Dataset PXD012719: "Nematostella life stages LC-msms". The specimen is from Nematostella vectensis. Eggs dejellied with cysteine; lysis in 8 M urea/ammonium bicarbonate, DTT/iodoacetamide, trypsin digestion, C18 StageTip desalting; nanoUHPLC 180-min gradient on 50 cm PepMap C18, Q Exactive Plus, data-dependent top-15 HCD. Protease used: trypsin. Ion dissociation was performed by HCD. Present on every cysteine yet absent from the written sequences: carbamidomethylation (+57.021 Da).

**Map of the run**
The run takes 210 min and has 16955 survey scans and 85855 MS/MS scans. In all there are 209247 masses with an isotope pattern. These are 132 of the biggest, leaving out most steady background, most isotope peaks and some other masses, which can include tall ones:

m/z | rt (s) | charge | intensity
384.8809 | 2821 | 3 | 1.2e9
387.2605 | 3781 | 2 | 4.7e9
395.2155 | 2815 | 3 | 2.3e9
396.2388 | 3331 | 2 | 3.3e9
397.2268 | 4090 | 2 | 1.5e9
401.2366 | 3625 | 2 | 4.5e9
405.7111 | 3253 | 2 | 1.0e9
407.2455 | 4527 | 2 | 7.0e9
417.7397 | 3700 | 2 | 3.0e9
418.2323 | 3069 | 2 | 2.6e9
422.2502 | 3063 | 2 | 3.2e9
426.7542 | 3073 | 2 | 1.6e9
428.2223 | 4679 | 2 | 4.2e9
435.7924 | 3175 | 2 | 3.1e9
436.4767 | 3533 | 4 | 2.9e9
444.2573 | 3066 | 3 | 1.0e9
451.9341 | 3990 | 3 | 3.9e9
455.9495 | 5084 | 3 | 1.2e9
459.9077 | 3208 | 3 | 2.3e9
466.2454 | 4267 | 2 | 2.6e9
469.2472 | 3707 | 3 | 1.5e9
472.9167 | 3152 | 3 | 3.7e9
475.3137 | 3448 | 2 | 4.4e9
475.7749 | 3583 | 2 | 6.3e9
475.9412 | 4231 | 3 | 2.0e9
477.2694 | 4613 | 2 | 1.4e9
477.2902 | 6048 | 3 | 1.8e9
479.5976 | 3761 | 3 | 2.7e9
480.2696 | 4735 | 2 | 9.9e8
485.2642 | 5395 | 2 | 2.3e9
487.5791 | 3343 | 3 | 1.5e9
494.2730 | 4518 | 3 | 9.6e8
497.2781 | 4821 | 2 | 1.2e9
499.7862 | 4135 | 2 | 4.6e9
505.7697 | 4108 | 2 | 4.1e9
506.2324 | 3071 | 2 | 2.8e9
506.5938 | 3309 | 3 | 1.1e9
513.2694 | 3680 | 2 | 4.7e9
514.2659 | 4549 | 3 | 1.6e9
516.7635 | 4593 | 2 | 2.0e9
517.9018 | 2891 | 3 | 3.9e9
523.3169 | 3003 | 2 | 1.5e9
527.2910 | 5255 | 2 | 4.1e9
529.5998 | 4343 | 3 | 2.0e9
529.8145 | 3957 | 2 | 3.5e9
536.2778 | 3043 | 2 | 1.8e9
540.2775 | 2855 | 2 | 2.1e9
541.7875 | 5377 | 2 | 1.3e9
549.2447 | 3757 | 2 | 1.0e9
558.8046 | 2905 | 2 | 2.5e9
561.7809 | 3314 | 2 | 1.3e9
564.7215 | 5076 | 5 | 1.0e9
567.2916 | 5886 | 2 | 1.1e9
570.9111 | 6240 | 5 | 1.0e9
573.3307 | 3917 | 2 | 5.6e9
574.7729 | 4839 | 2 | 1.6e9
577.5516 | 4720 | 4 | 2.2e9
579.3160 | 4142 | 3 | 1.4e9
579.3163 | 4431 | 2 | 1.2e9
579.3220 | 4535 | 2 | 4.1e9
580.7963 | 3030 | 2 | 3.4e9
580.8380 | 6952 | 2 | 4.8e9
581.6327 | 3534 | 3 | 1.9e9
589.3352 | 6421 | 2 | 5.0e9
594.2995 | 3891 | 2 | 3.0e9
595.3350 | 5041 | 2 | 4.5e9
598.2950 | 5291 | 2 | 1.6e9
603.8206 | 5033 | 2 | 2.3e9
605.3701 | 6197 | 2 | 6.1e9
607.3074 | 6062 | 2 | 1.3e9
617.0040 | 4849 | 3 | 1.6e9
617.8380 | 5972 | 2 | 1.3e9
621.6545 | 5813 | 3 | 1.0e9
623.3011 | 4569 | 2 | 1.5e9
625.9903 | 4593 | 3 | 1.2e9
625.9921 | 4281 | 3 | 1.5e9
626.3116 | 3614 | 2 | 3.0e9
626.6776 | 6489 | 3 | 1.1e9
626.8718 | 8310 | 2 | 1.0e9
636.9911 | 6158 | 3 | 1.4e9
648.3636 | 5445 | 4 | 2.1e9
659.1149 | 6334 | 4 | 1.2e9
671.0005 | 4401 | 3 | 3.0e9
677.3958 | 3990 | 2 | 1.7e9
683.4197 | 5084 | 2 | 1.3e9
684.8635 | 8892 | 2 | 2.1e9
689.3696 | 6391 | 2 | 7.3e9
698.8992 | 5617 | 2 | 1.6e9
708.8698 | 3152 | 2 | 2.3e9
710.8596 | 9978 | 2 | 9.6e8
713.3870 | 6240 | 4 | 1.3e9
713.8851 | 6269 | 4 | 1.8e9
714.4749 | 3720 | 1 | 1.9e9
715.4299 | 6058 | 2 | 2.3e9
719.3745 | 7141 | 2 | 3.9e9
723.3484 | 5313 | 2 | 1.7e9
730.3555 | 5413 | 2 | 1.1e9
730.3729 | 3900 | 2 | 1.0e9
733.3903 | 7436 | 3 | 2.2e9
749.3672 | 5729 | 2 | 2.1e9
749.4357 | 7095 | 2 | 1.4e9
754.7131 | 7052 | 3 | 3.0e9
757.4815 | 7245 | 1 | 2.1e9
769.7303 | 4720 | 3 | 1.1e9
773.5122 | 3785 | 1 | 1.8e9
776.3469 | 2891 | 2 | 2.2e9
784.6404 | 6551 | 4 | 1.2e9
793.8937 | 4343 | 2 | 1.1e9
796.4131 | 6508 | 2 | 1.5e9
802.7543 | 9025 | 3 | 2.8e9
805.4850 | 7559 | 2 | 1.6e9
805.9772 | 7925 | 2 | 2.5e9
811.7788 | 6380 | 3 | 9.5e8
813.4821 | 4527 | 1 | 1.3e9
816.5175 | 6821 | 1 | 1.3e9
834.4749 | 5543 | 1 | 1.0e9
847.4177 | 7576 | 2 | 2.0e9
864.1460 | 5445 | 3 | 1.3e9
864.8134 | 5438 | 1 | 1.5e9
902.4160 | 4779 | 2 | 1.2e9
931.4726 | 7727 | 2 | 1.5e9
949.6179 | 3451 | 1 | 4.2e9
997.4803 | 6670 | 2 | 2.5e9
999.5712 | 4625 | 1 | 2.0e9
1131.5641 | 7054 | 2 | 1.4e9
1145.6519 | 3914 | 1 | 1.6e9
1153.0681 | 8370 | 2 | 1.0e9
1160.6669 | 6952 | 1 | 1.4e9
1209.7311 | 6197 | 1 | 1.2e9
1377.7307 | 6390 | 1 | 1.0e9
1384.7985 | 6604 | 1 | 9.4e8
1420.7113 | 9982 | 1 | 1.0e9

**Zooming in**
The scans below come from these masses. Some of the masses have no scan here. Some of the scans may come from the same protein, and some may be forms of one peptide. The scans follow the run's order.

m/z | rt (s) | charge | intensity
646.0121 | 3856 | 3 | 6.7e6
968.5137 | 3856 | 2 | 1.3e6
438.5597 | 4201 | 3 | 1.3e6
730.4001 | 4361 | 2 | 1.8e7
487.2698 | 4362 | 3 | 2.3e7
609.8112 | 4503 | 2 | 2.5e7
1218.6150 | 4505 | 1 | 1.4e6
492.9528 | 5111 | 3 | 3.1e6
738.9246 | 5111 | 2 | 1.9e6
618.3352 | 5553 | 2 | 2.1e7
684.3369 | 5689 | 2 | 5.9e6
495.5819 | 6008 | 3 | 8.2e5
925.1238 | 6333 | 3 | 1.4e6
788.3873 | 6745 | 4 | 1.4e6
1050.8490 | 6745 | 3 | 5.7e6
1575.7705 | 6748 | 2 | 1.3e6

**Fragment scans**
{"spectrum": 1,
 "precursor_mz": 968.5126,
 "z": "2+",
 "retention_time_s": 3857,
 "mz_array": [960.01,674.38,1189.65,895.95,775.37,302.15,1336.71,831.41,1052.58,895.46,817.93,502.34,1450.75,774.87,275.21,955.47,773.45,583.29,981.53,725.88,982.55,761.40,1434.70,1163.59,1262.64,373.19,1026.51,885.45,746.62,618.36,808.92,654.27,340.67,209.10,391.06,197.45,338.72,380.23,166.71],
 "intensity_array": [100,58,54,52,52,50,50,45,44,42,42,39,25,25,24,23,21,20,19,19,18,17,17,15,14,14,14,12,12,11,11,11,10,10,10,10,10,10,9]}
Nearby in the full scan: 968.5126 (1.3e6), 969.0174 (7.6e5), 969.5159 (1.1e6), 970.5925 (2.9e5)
Candidate: LGMLANFHAAHVGDNLKK
Conf.: 99%
From: Ferroptosis suppressor protein 1 (NEMVEDRAFT_v1g164994, A7S0N6)
What each peak is: int. HA 209.10, y2 275.21, b3 302.15, int. GMLA 373.19, y4 502.34, b6-NH3 583.29, y6 674.38, y13++ 725.88, y14++ 761.40, y7 773.45, b15++ 774.87, y15-H2O++ 808.92, y15++ 817.93, b16++ 831.41, b17++ 895.46, b17++ isotope 895.95, b9 955.47, p-NH3++ 960.01, y9 981.53, b10 1026.51, y10 1052.58, b11 1163.59, y11 1189.65, b12 1262.64, y12 1336.71, b14 1434.70, y13 1450.75

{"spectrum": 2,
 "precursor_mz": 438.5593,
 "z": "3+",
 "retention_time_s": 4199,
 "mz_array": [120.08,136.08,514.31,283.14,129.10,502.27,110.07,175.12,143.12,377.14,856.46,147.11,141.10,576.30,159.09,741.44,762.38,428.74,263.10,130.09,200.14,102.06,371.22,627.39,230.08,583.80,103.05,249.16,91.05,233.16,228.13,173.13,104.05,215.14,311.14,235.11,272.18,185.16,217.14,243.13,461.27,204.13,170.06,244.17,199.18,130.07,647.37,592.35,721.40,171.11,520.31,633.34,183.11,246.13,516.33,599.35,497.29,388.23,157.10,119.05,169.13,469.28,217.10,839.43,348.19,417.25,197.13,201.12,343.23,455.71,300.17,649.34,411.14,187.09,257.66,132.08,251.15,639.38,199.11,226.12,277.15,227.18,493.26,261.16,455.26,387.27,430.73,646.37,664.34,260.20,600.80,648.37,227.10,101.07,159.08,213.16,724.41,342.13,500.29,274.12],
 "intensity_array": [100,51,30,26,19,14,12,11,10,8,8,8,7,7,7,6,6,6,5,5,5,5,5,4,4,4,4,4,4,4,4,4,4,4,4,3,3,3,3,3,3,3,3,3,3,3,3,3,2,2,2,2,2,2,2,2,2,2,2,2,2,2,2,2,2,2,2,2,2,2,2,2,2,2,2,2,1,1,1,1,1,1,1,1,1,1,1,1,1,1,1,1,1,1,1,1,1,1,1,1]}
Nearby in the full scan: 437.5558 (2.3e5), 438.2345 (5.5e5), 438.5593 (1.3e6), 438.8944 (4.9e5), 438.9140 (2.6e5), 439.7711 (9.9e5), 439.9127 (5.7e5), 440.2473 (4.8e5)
Candidate: FYFDNLPNKR
Conf.: 99%
From: calcium/calmodulin-dependent protein kinase (NEMVEDRAFT_v1g157808, A7RF52)
What each peak is: Imm-F 120.08, Imm-Y 136.08, y1 175.12, int. NL-CO 200.14, int. NL 228.13, int. DN 230.08, int. FD-CO 235.11, y4++ 257.66, int. FD 263.10, a2 283.14, b2 311.14, y6++ 371.22, int. FDN 377.14, y3 417.25, y7++ 428.74, y8-H2O++ 493.26, y4-NH3 497.29, y8++ 502.27, y4 514.31, y9++ 583.80, y5 627.39, y6-NH3 724.41, y6 741.44, y7-NH3 839.43, y7 856.46

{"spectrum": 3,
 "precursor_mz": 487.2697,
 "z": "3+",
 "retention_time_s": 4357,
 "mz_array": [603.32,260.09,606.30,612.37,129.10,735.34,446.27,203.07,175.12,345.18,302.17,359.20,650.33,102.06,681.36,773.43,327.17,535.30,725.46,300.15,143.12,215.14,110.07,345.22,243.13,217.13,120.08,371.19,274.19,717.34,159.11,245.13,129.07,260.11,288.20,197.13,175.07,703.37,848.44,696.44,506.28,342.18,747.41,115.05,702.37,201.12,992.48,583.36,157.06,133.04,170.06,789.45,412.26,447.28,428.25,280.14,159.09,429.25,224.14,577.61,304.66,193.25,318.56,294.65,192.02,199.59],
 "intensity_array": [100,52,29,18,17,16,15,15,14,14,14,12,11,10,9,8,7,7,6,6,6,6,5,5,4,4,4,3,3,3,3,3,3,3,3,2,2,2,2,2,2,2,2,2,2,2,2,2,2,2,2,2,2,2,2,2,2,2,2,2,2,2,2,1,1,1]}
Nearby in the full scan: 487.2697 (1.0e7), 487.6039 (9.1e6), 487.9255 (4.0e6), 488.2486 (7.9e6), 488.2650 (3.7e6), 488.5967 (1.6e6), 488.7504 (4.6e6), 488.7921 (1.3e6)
Candidate: LKADLALECTGLR
Conf.: 99%
From: Ferroptosis suppressor protein 1 (NEMVEDRAFT_v1g164994, A7S0N6)
What each peak is: Imm-E 102.06, Imm-C(cam) 133.04, y1 175.12, y2 288.20, y5-H2O++ 294.65, int. ADL 300.15, y3 345.22, int. ADLA 371.19, b4 428.25, y4-NH3 429.25, y4 446.27, y5 606.30, b6 612.37, y6-H2O 717.34, b7 725.46, y6 735.34, y7 848.44

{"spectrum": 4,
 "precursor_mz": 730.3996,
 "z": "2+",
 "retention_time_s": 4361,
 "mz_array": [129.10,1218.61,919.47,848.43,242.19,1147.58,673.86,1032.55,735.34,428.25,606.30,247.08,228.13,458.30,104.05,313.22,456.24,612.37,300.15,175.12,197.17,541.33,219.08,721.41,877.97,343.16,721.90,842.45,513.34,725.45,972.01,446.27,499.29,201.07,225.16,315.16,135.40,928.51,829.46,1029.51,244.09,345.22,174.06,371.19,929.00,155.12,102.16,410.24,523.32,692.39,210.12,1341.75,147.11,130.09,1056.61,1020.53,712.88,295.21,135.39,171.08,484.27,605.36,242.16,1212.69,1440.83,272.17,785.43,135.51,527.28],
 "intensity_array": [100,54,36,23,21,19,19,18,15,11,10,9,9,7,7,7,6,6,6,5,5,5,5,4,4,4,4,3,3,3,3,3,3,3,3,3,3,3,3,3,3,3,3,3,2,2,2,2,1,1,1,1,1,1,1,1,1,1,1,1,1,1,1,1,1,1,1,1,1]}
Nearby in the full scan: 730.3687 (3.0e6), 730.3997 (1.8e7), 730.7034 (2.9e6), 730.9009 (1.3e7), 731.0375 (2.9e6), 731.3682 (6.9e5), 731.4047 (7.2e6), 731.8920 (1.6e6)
The same neutral mass as scan 3, at another charge and at about the same time. The peaks in common include that scan's b6, b7, y1, y3, y4, y5, y6 and y7.
Candidate: LKADLALECTGLR
Conf.: 99%
From: Ferroptosis suppressor protein 1 (NEMVEDRAFT_v1g164994, A7S0N6)
What each peak is: y1 175.12, b2-NH3 225.16, b2 242.19, b3-H2O 295.21, int. ADL 300.15, b3 313.22, int. KAD 315.16, y3 345.22, int. ADLA 371.19, b4-H2O 410.24, b4 428.25, y4 446.27, a5 513.34, b5-H2O 523.32, b5 541.33, y5 606.30, b6 612.37, y12++ 673.86, b7 725.45, y6 735.34, y7 848.43, y8 919.47, y9 1032.55, y10 1147.58, y11 1218.61
Likely also present: MDSTANEVEGVKVHSFPTIK, 3+, precursor 730.37. Ions: y1 147.11, b2 247.08, y4 458.30, y5 605.36, y6 692.39, y7 829.46, y12 1341.75

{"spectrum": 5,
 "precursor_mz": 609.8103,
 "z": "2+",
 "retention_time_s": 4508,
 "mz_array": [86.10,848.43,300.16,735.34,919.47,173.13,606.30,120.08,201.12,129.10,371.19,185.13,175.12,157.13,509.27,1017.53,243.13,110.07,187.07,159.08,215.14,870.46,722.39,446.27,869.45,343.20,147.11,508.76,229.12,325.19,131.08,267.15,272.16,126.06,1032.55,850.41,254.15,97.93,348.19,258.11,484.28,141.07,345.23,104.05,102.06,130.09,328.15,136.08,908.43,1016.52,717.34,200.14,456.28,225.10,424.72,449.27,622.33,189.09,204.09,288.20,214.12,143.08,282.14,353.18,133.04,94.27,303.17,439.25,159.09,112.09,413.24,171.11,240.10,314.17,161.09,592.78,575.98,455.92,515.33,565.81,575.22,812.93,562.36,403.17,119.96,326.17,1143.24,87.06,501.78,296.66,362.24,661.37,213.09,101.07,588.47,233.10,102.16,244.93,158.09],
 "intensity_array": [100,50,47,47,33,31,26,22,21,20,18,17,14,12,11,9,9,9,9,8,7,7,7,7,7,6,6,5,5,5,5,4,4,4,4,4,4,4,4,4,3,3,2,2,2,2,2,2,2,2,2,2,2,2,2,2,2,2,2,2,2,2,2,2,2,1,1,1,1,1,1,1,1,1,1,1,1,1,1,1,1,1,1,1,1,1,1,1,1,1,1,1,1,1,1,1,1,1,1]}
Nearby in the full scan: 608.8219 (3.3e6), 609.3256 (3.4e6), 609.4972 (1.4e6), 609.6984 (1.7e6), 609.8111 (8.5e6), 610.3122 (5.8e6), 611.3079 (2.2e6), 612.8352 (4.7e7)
Against scan 4, this peptide measures about 241.18 Da lighter. Recurring here: scan 4's y1, y3, y4, y5, y6, y7, y8 and y9. Moved by the same mass: scan 4's b4 to 187.07 (b2 here), b5 to 300.16 (b3 here), b6 to 371.19 (b4 here), b7 to 484.28 (b5 here).
Candidate: ADLALECTGLR
Conf.: 99%
From: Ferroptosis suppressor protein 1 (NEMVEDRAFT_v1g164994, A7S0N6)
What each peak is: Imm-L/I 86.10, Imm-E 102.06, Imm-R-NH3 112.09, Imm-C(cam) 133.04, int. LA-CO 157.13, y1-NH3 158.09, a2 159.08, int. GL 171.11, y1 175.12, int. LA 185.13, b2 187.07, int. LE-CO 215.14, int. DL 229.12, int. LE 243.13, a3 272.16, b3-H2O 282.14, y2 288.20, b3 300.16, int. ALE 314.17, a4 343.20, y3 345.23, b4-H2O 353.18, b4 371.19, int. DLAL 413.24, y7++ 424.72, y4 446.27, a5 456.28, b5 484.28, y5 606.30, y6 735.34, y7 848.43, y8 919.47, y9 1032.55
Likely also present: SLFFCLSSKK, 2+, precursor 608.82. Ions: y1 147.11, b2 201.12, b3 348.19, y3 362.24, y4 449.27, y5 562.36, y6 722.39, y7 869.45, y8 1016.52

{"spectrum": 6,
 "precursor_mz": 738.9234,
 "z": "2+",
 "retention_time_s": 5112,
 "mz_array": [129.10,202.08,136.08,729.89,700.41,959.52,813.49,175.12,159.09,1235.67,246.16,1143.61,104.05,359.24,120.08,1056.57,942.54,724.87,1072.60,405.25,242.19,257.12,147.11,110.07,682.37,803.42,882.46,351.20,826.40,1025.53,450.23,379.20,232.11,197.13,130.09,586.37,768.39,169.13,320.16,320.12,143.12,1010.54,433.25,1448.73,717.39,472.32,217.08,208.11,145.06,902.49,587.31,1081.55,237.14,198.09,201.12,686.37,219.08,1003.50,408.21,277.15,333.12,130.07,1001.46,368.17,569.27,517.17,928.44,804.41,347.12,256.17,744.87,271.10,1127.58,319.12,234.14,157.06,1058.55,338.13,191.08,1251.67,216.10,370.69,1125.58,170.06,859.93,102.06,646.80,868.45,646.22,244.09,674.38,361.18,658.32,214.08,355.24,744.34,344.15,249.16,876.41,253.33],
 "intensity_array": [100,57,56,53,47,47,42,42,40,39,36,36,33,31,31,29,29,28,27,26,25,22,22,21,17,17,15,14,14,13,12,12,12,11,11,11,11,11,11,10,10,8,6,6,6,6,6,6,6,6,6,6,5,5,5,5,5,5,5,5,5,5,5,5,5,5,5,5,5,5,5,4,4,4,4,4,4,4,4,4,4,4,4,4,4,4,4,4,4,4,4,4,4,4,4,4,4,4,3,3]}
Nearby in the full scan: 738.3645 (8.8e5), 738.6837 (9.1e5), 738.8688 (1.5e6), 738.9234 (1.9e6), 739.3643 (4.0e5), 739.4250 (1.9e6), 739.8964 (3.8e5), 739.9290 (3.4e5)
Candidate: LKYLGVETVLGER
Conf.: 99%
From: Ferroptosis suppressor protein 1 (NEMVEDRAFT_v1g164994, A7S0N6)
What each peak is: Imm-E 102.06, Imm-Y 136.08, y1 175.12, b2 242.19, y3-NH3 344.15, y3 361.18, b3 405.25, int. YLGV 433.25, y6 674.38, y7 803.42, y8 902.49, y9 959.52, y10 1072.60, y11 1235.67

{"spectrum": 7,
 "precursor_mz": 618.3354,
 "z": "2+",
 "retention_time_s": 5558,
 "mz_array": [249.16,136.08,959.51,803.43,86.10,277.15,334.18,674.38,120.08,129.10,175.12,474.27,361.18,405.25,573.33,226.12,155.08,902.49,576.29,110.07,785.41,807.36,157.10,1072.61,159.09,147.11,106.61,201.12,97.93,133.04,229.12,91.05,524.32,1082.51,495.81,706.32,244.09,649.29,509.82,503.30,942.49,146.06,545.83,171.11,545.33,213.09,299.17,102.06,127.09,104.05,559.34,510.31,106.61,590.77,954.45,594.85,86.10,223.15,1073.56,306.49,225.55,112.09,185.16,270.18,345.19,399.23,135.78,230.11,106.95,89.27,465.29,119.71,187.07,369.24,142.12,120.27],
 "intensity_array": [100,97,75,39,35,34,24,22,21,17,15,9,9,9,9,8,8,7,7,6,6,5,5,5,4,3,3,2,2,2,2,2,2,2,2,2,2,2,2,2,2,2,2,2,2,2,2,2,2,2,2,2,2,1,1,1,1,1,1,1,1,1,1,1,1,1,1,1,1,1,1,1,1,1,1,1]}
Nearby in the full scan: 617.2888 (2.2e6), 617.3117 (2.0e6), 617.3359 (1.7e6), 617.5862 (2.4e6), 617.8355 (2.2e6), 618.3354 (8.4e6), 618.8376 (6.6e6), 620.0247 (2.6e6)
Compared with scan 6, this peptide measures about 241.18 Da lighter. Recurring here: scan 6's y1, y3, y6, y7, y8, y9 and y10.
Candidate: YLGVETVLGER
Conf.: 99%
From: Ferroptosis suppressor protein 1 (NEMVEDRAFT_v1g164994, A7S0N6)
What each peak is: Imm-L/I 86.10, Imm-E 102.06, Imm-R-NH3 112.09, int. GV-CO 129.10, Imm-Y 136.08, int. GV 157.10, int. LG 171.11, y1 175.12, int. GE 187.07, int. TV 201.12, int. VE 229.12, a2 249.16, int. LGV 270.18, b2 277.15, b3 334.18, y3 361.18, y4 474.27, y5 573.33, y6 674.38, y7-H2O 785.41, y7 803.43, y8 902.49, y9-NH3 942.49, y9 959.51, y10 1072.61

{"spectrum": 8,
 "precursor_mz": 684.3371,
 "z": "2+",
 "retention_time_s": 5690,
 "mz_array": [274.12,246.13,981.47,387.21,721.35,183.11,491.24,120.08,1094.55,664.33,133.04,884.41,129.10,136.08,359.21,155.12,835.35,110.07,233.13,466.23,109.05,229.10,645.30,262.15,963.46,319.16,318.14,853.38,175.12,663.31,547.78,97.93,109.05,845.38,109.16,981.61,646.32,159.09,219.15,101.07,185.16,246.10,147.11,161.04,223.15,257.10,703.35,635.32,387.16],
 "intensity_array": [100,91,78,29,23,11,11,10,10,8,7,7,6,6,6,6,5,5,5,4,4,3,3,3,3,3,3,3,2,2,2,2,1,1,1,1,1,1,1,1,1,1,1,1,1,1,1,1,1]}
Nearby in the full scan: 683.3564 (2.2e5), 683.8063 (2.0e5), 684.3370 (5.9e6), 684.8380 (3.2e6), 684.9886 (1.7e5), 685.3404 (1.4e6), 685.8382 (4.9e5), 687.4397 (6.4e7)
Candidate: CLIPYGPTFGDK
Conf.: 99%
From: Ferroptosis suppressor protein 1 (NEMVEDRAFT_v1g164994, A7S0N6)
What each peak is: Imm-F 120.08, y1-H2O 129.10, a1 133.04, Imm-Y 136.08, y1 147.11, a2 246.13, b2 274.12, int. PYG 318.14, y3 319.16, a3 359.21, b3 387.21, y4 466.23, y9++ 491.24, y10++ 547.78, y6-H2O 646.32, int. PYGPTF 663.31, y6 664.33, y7-H2O 703.35, y7 721.35, y8 884.41, y9-H2O 963.46, y9 981.47, y10 1094.55

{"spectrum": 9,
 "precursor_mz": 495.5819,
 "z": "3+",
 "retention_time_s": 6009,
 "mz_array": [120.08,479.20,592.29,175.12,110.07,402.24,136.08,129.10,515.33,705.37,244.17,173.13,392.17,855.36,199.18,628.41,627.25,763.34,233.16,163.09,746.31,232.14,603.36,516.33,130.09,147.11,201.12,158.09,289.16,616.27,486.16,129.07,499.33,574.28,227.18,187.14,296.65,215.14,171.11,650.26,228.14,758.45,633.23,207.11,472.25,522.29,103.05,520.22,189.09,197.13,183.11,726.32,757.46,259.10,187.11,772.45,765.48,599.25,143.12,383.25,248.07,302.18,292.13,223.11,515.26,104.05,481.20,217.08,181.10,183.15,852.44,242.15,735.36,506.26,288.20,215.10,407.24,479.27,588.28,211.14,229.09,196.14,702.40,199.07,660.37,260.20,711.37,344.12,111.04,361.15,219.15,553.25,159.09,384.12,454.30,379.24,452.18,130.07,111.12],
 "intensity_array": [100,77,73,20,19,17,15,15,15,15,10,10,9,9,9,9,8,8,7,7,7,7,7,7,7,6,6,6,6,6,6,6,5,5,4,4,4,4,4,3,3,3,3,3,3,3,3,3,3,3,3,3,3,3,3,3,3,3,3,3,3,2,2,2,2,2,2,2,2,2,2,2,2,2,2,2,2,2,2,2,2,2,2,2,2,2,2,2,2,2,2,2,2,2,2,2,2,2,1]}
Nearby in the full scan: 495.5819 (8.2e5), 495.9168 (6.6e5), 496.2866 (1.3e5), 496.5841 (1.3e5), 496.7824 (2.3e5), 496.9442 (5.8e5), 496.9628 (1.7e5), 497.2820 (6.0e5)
Candidate: INNSGFFILSCGR
Conf.: 99%
From: Ferroptosis suppressor protein 1 (NEMVEDRAFT_v1g164994, A7S0N6)
What each peak is: Imm-F 120.08, y1-NH3 158.09, int. LS-CO 173.13, y1 175.12, int. LS-H2O 183.11, int. IL-CO 199.18, int. LS 201.12, int. IL 227.18, b2 228.14, int. NN 229.09, y2 232.14, int. SC 248.07, int. NSG 259.10, int. SGF 292.13, y5++ 296.65, y3 392.17, y4 479.20, y5 592.29, b6-NH3 616.27, y6 705.37, b7-NH3 763.34, y7 852.44

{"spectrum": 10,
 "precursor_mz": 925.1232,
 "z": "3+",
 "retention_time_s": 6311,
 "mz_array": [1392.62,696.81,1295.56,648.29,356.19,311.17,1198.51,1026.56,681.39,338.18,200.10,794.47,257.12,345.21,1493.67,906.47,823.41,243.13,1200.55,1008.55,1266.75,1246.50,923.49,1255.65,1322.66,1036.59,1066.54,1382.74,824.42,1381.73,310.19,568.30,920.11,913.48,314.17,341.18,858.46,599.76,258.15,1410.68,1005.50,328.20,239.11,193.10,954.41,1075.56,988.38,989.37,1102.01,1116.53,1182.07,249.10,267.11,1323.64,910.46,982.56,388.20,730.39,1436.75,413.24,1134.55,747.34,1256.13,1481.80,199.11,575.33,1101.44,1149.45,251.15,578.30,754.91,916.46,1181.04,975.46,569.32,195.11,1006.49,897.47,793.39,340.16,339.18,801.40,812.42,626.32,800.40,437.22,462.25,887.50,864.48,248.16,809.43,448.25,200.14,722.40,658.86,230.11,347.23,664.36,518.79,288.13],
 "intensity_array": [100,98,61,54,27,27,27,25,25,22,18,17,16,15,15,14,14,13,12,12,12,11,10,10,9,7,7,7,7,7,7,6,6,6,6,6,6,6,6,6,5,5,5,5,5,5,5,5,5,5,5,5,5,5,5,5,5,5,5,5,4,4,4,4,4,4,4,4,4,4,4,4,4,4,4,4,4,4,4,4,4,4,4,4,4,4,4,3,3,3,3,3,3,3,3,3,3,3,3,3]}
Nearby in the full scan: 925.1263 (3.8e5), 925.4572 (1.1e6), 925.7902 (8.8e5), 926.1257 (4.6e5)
Candidate: QAGVPDKNIILMTPPPICEEMYEK
Conf.: 99%
From: SGNH hydrolase-type esterase domain-containing protein (NEMVEDRAFT_v1g89791, A7RQB2)
What each peak is: int. PP 195.11, int. TP 199.11, b2 200.10, b3-H2O 239.11, b3 257.12, y2-H2O 258.15, a4 328.20, b4-H2O 338.18, int. PDK 341.18, b4 356.19, b9++ 462.25, b10++ 518.79, b11++ 575.33, y9++ 599.76, y10++ 648.29, int. PDKNII 681.39, y11++ 696.81, y12++ 747.34, b9-NH3 906.47, b9 923.49, y7 988.38, b10 1036.59, y9 1198.51, y10 1295.56, y11 1392.62, y12 1493.67

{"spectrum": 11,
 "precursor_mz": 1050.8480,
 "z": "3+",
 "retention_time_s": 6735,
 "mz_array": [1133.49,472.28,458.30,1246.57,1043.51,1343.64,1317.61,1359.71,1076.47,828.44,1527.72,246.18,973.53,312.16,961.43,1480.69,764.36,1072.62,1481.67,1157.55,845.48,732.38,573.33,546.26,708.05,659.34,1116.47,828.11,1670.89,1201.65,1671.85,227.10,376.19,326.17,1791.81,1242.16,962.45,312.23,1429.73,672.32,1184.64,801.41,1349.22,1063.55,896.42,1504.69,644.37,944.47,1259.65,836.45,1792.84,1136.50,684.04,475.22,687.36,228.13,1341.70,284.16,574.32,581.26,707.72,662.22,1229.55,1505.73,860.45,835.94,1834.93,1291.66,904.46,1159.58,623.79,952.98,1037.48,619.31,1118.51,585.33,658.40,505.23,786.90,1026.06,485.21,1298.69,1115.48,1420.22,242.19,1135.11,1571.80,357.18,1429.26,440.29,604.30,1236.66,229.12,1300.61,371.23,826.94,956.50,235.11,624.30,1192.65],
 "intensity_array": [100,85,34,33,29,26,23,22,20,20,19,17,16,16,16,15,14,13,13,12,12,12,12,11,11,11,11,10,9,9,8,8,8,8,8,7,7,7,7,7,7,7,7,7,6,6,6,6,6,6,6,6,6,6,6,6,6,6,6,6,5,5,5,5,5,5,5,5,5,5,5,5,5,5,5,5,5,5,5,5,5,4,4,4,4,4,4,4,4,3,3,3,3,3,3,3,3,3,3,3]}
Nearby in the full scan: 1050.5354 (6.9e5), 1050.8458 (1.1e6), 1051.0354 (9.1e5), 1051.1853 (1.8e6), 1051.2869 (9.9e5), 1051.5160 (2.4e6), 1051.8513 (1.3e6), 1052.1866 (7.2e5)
Candidate: LKVDEFLQVEGTPDVYAIGDCNNTPEVK
Conf.: 99%
From: Ferroptosis suppressor protein 1 (NEMVEDRAFT_v1g164994, A7S0N6)
What each peak is: int. PE 227.10, int. QV 228.13, int. VE 229.12, int. YA 235.11, b2 242.19, y2 246.18, b5-H2O++ 284.16, int. PDV 312.16, int. PEV 326.17, int. QVE 357.18, y4 472.28, int. PDVY 475.22, int. DEFL 505.23, int. PDVYA 546.26, y5 573.33, b5 585.33, y11++ 623.79, int. PDVYAI 659.34, y6 687.36, b6 732.38, y7 801.41, b15-H2O++ 826.94, b7-NH3 828.44, b15++ 835.94, b15++ isotope 836.45, b7 845.48, y16++ 896.42, b17-NH3++ 944.47, b17++ 952.98, b8-NH3 956.50, y8 961.43, b8 973.53, b9 1072.62, y9 1076.47, y10-H2O 1115.48, y10-NH3 1116.47, y10 1133.49, b10 1201.65, y11-NH3 1229.55, y11 1246.57, y12-NH3 1300.61, y12 1317.61, b12-H2O 1341.70, b12 1359.71, y13 1480.69, b14 1571.80, b15 1670.89, y16 1791.81

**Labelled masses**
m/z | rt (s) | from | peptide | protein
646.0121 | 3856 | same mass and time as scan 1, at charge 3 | LGMLANFHAAHVGDNLKK | Ferroptosis suppressor protein 1 (A7S0N6)
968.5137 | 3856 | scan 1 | LGMLANFHAAHVGDNLKK | Ferroptosis suppressor protein 1 (A7S0N6)
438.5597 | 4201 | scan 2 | FYFDNLPNKR | calcium/calmodulin-dependent protein kinase (A7RF52)
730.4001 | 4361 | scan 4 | LKADLALECTGLR | Ferroptosis suppressor protein 1 (A7S0N6)
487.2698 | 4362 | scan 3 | LKADLALECTGLR | Ferroptosis suppressor protein 1 (A7S0N6)
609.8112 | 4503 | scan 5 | ADLALECTGLR | Ferroptosis suppressor protein 1 (A7S0N6)
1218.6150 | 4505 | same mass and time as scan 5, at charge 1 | ADLALECTGLR | Ferroptosis suppressor protein 1 (A7S0N6)
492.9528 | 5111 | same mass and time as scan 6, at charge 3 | LKYLGVETVLGER | Ferroptosis suppressor protein 1 (A7S0N6)
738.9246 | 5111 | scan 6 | LKYLGVETVLGER | Ferroptosis suppressor protein 1 (A7S0N6)
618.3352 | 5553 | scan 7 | YLGVETVLGER | Ferroptosis suppressor protein 1 (A7S0N6)
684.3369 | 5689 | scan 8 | CLIPYGPTFGDK | Ferroptosis suppressor protein 1 (A7S0N6)
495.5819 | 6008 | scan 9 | INNSGFFILSCGR | Ferroptosis suppressor protein 1 (A7S0N6)
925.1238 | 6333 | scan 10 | QAGVPDKNIILMTPPPICEEMYEK | SGNH hydrolase-type esterase domain-containing protein (A7RQB2)
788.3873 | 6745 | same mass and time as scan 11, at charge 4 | LKVDEFLQVEGTPDVYAIGDCNNTPEVK | Ferroptosis suppressor protein 1 (A7S0N6)
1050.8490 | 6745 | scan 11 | LKVDEFLQVEGTPDVYAIGDCNNTPEVK | Ferroptosis suppressor protein 1 (A7S0N6)
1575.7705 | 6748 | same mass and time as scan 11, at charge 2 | LKVDEFLQVEGTPDVYAIGDCNNTPEVK | Ferroptosis suppressor protein 1 (A7S0N6)

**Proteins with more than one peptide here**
- Scans 1, 3, 4, 5, 6, 7, 8, 9 and 11: 8 peptides of Ferroptosis suppressor protein 1 (NEMVEDRAFT_v1g164994, A7S0N6). These scans cover residues 16-27, 147-159, 184-196, 216-261 and 273-285 of its 326 residues.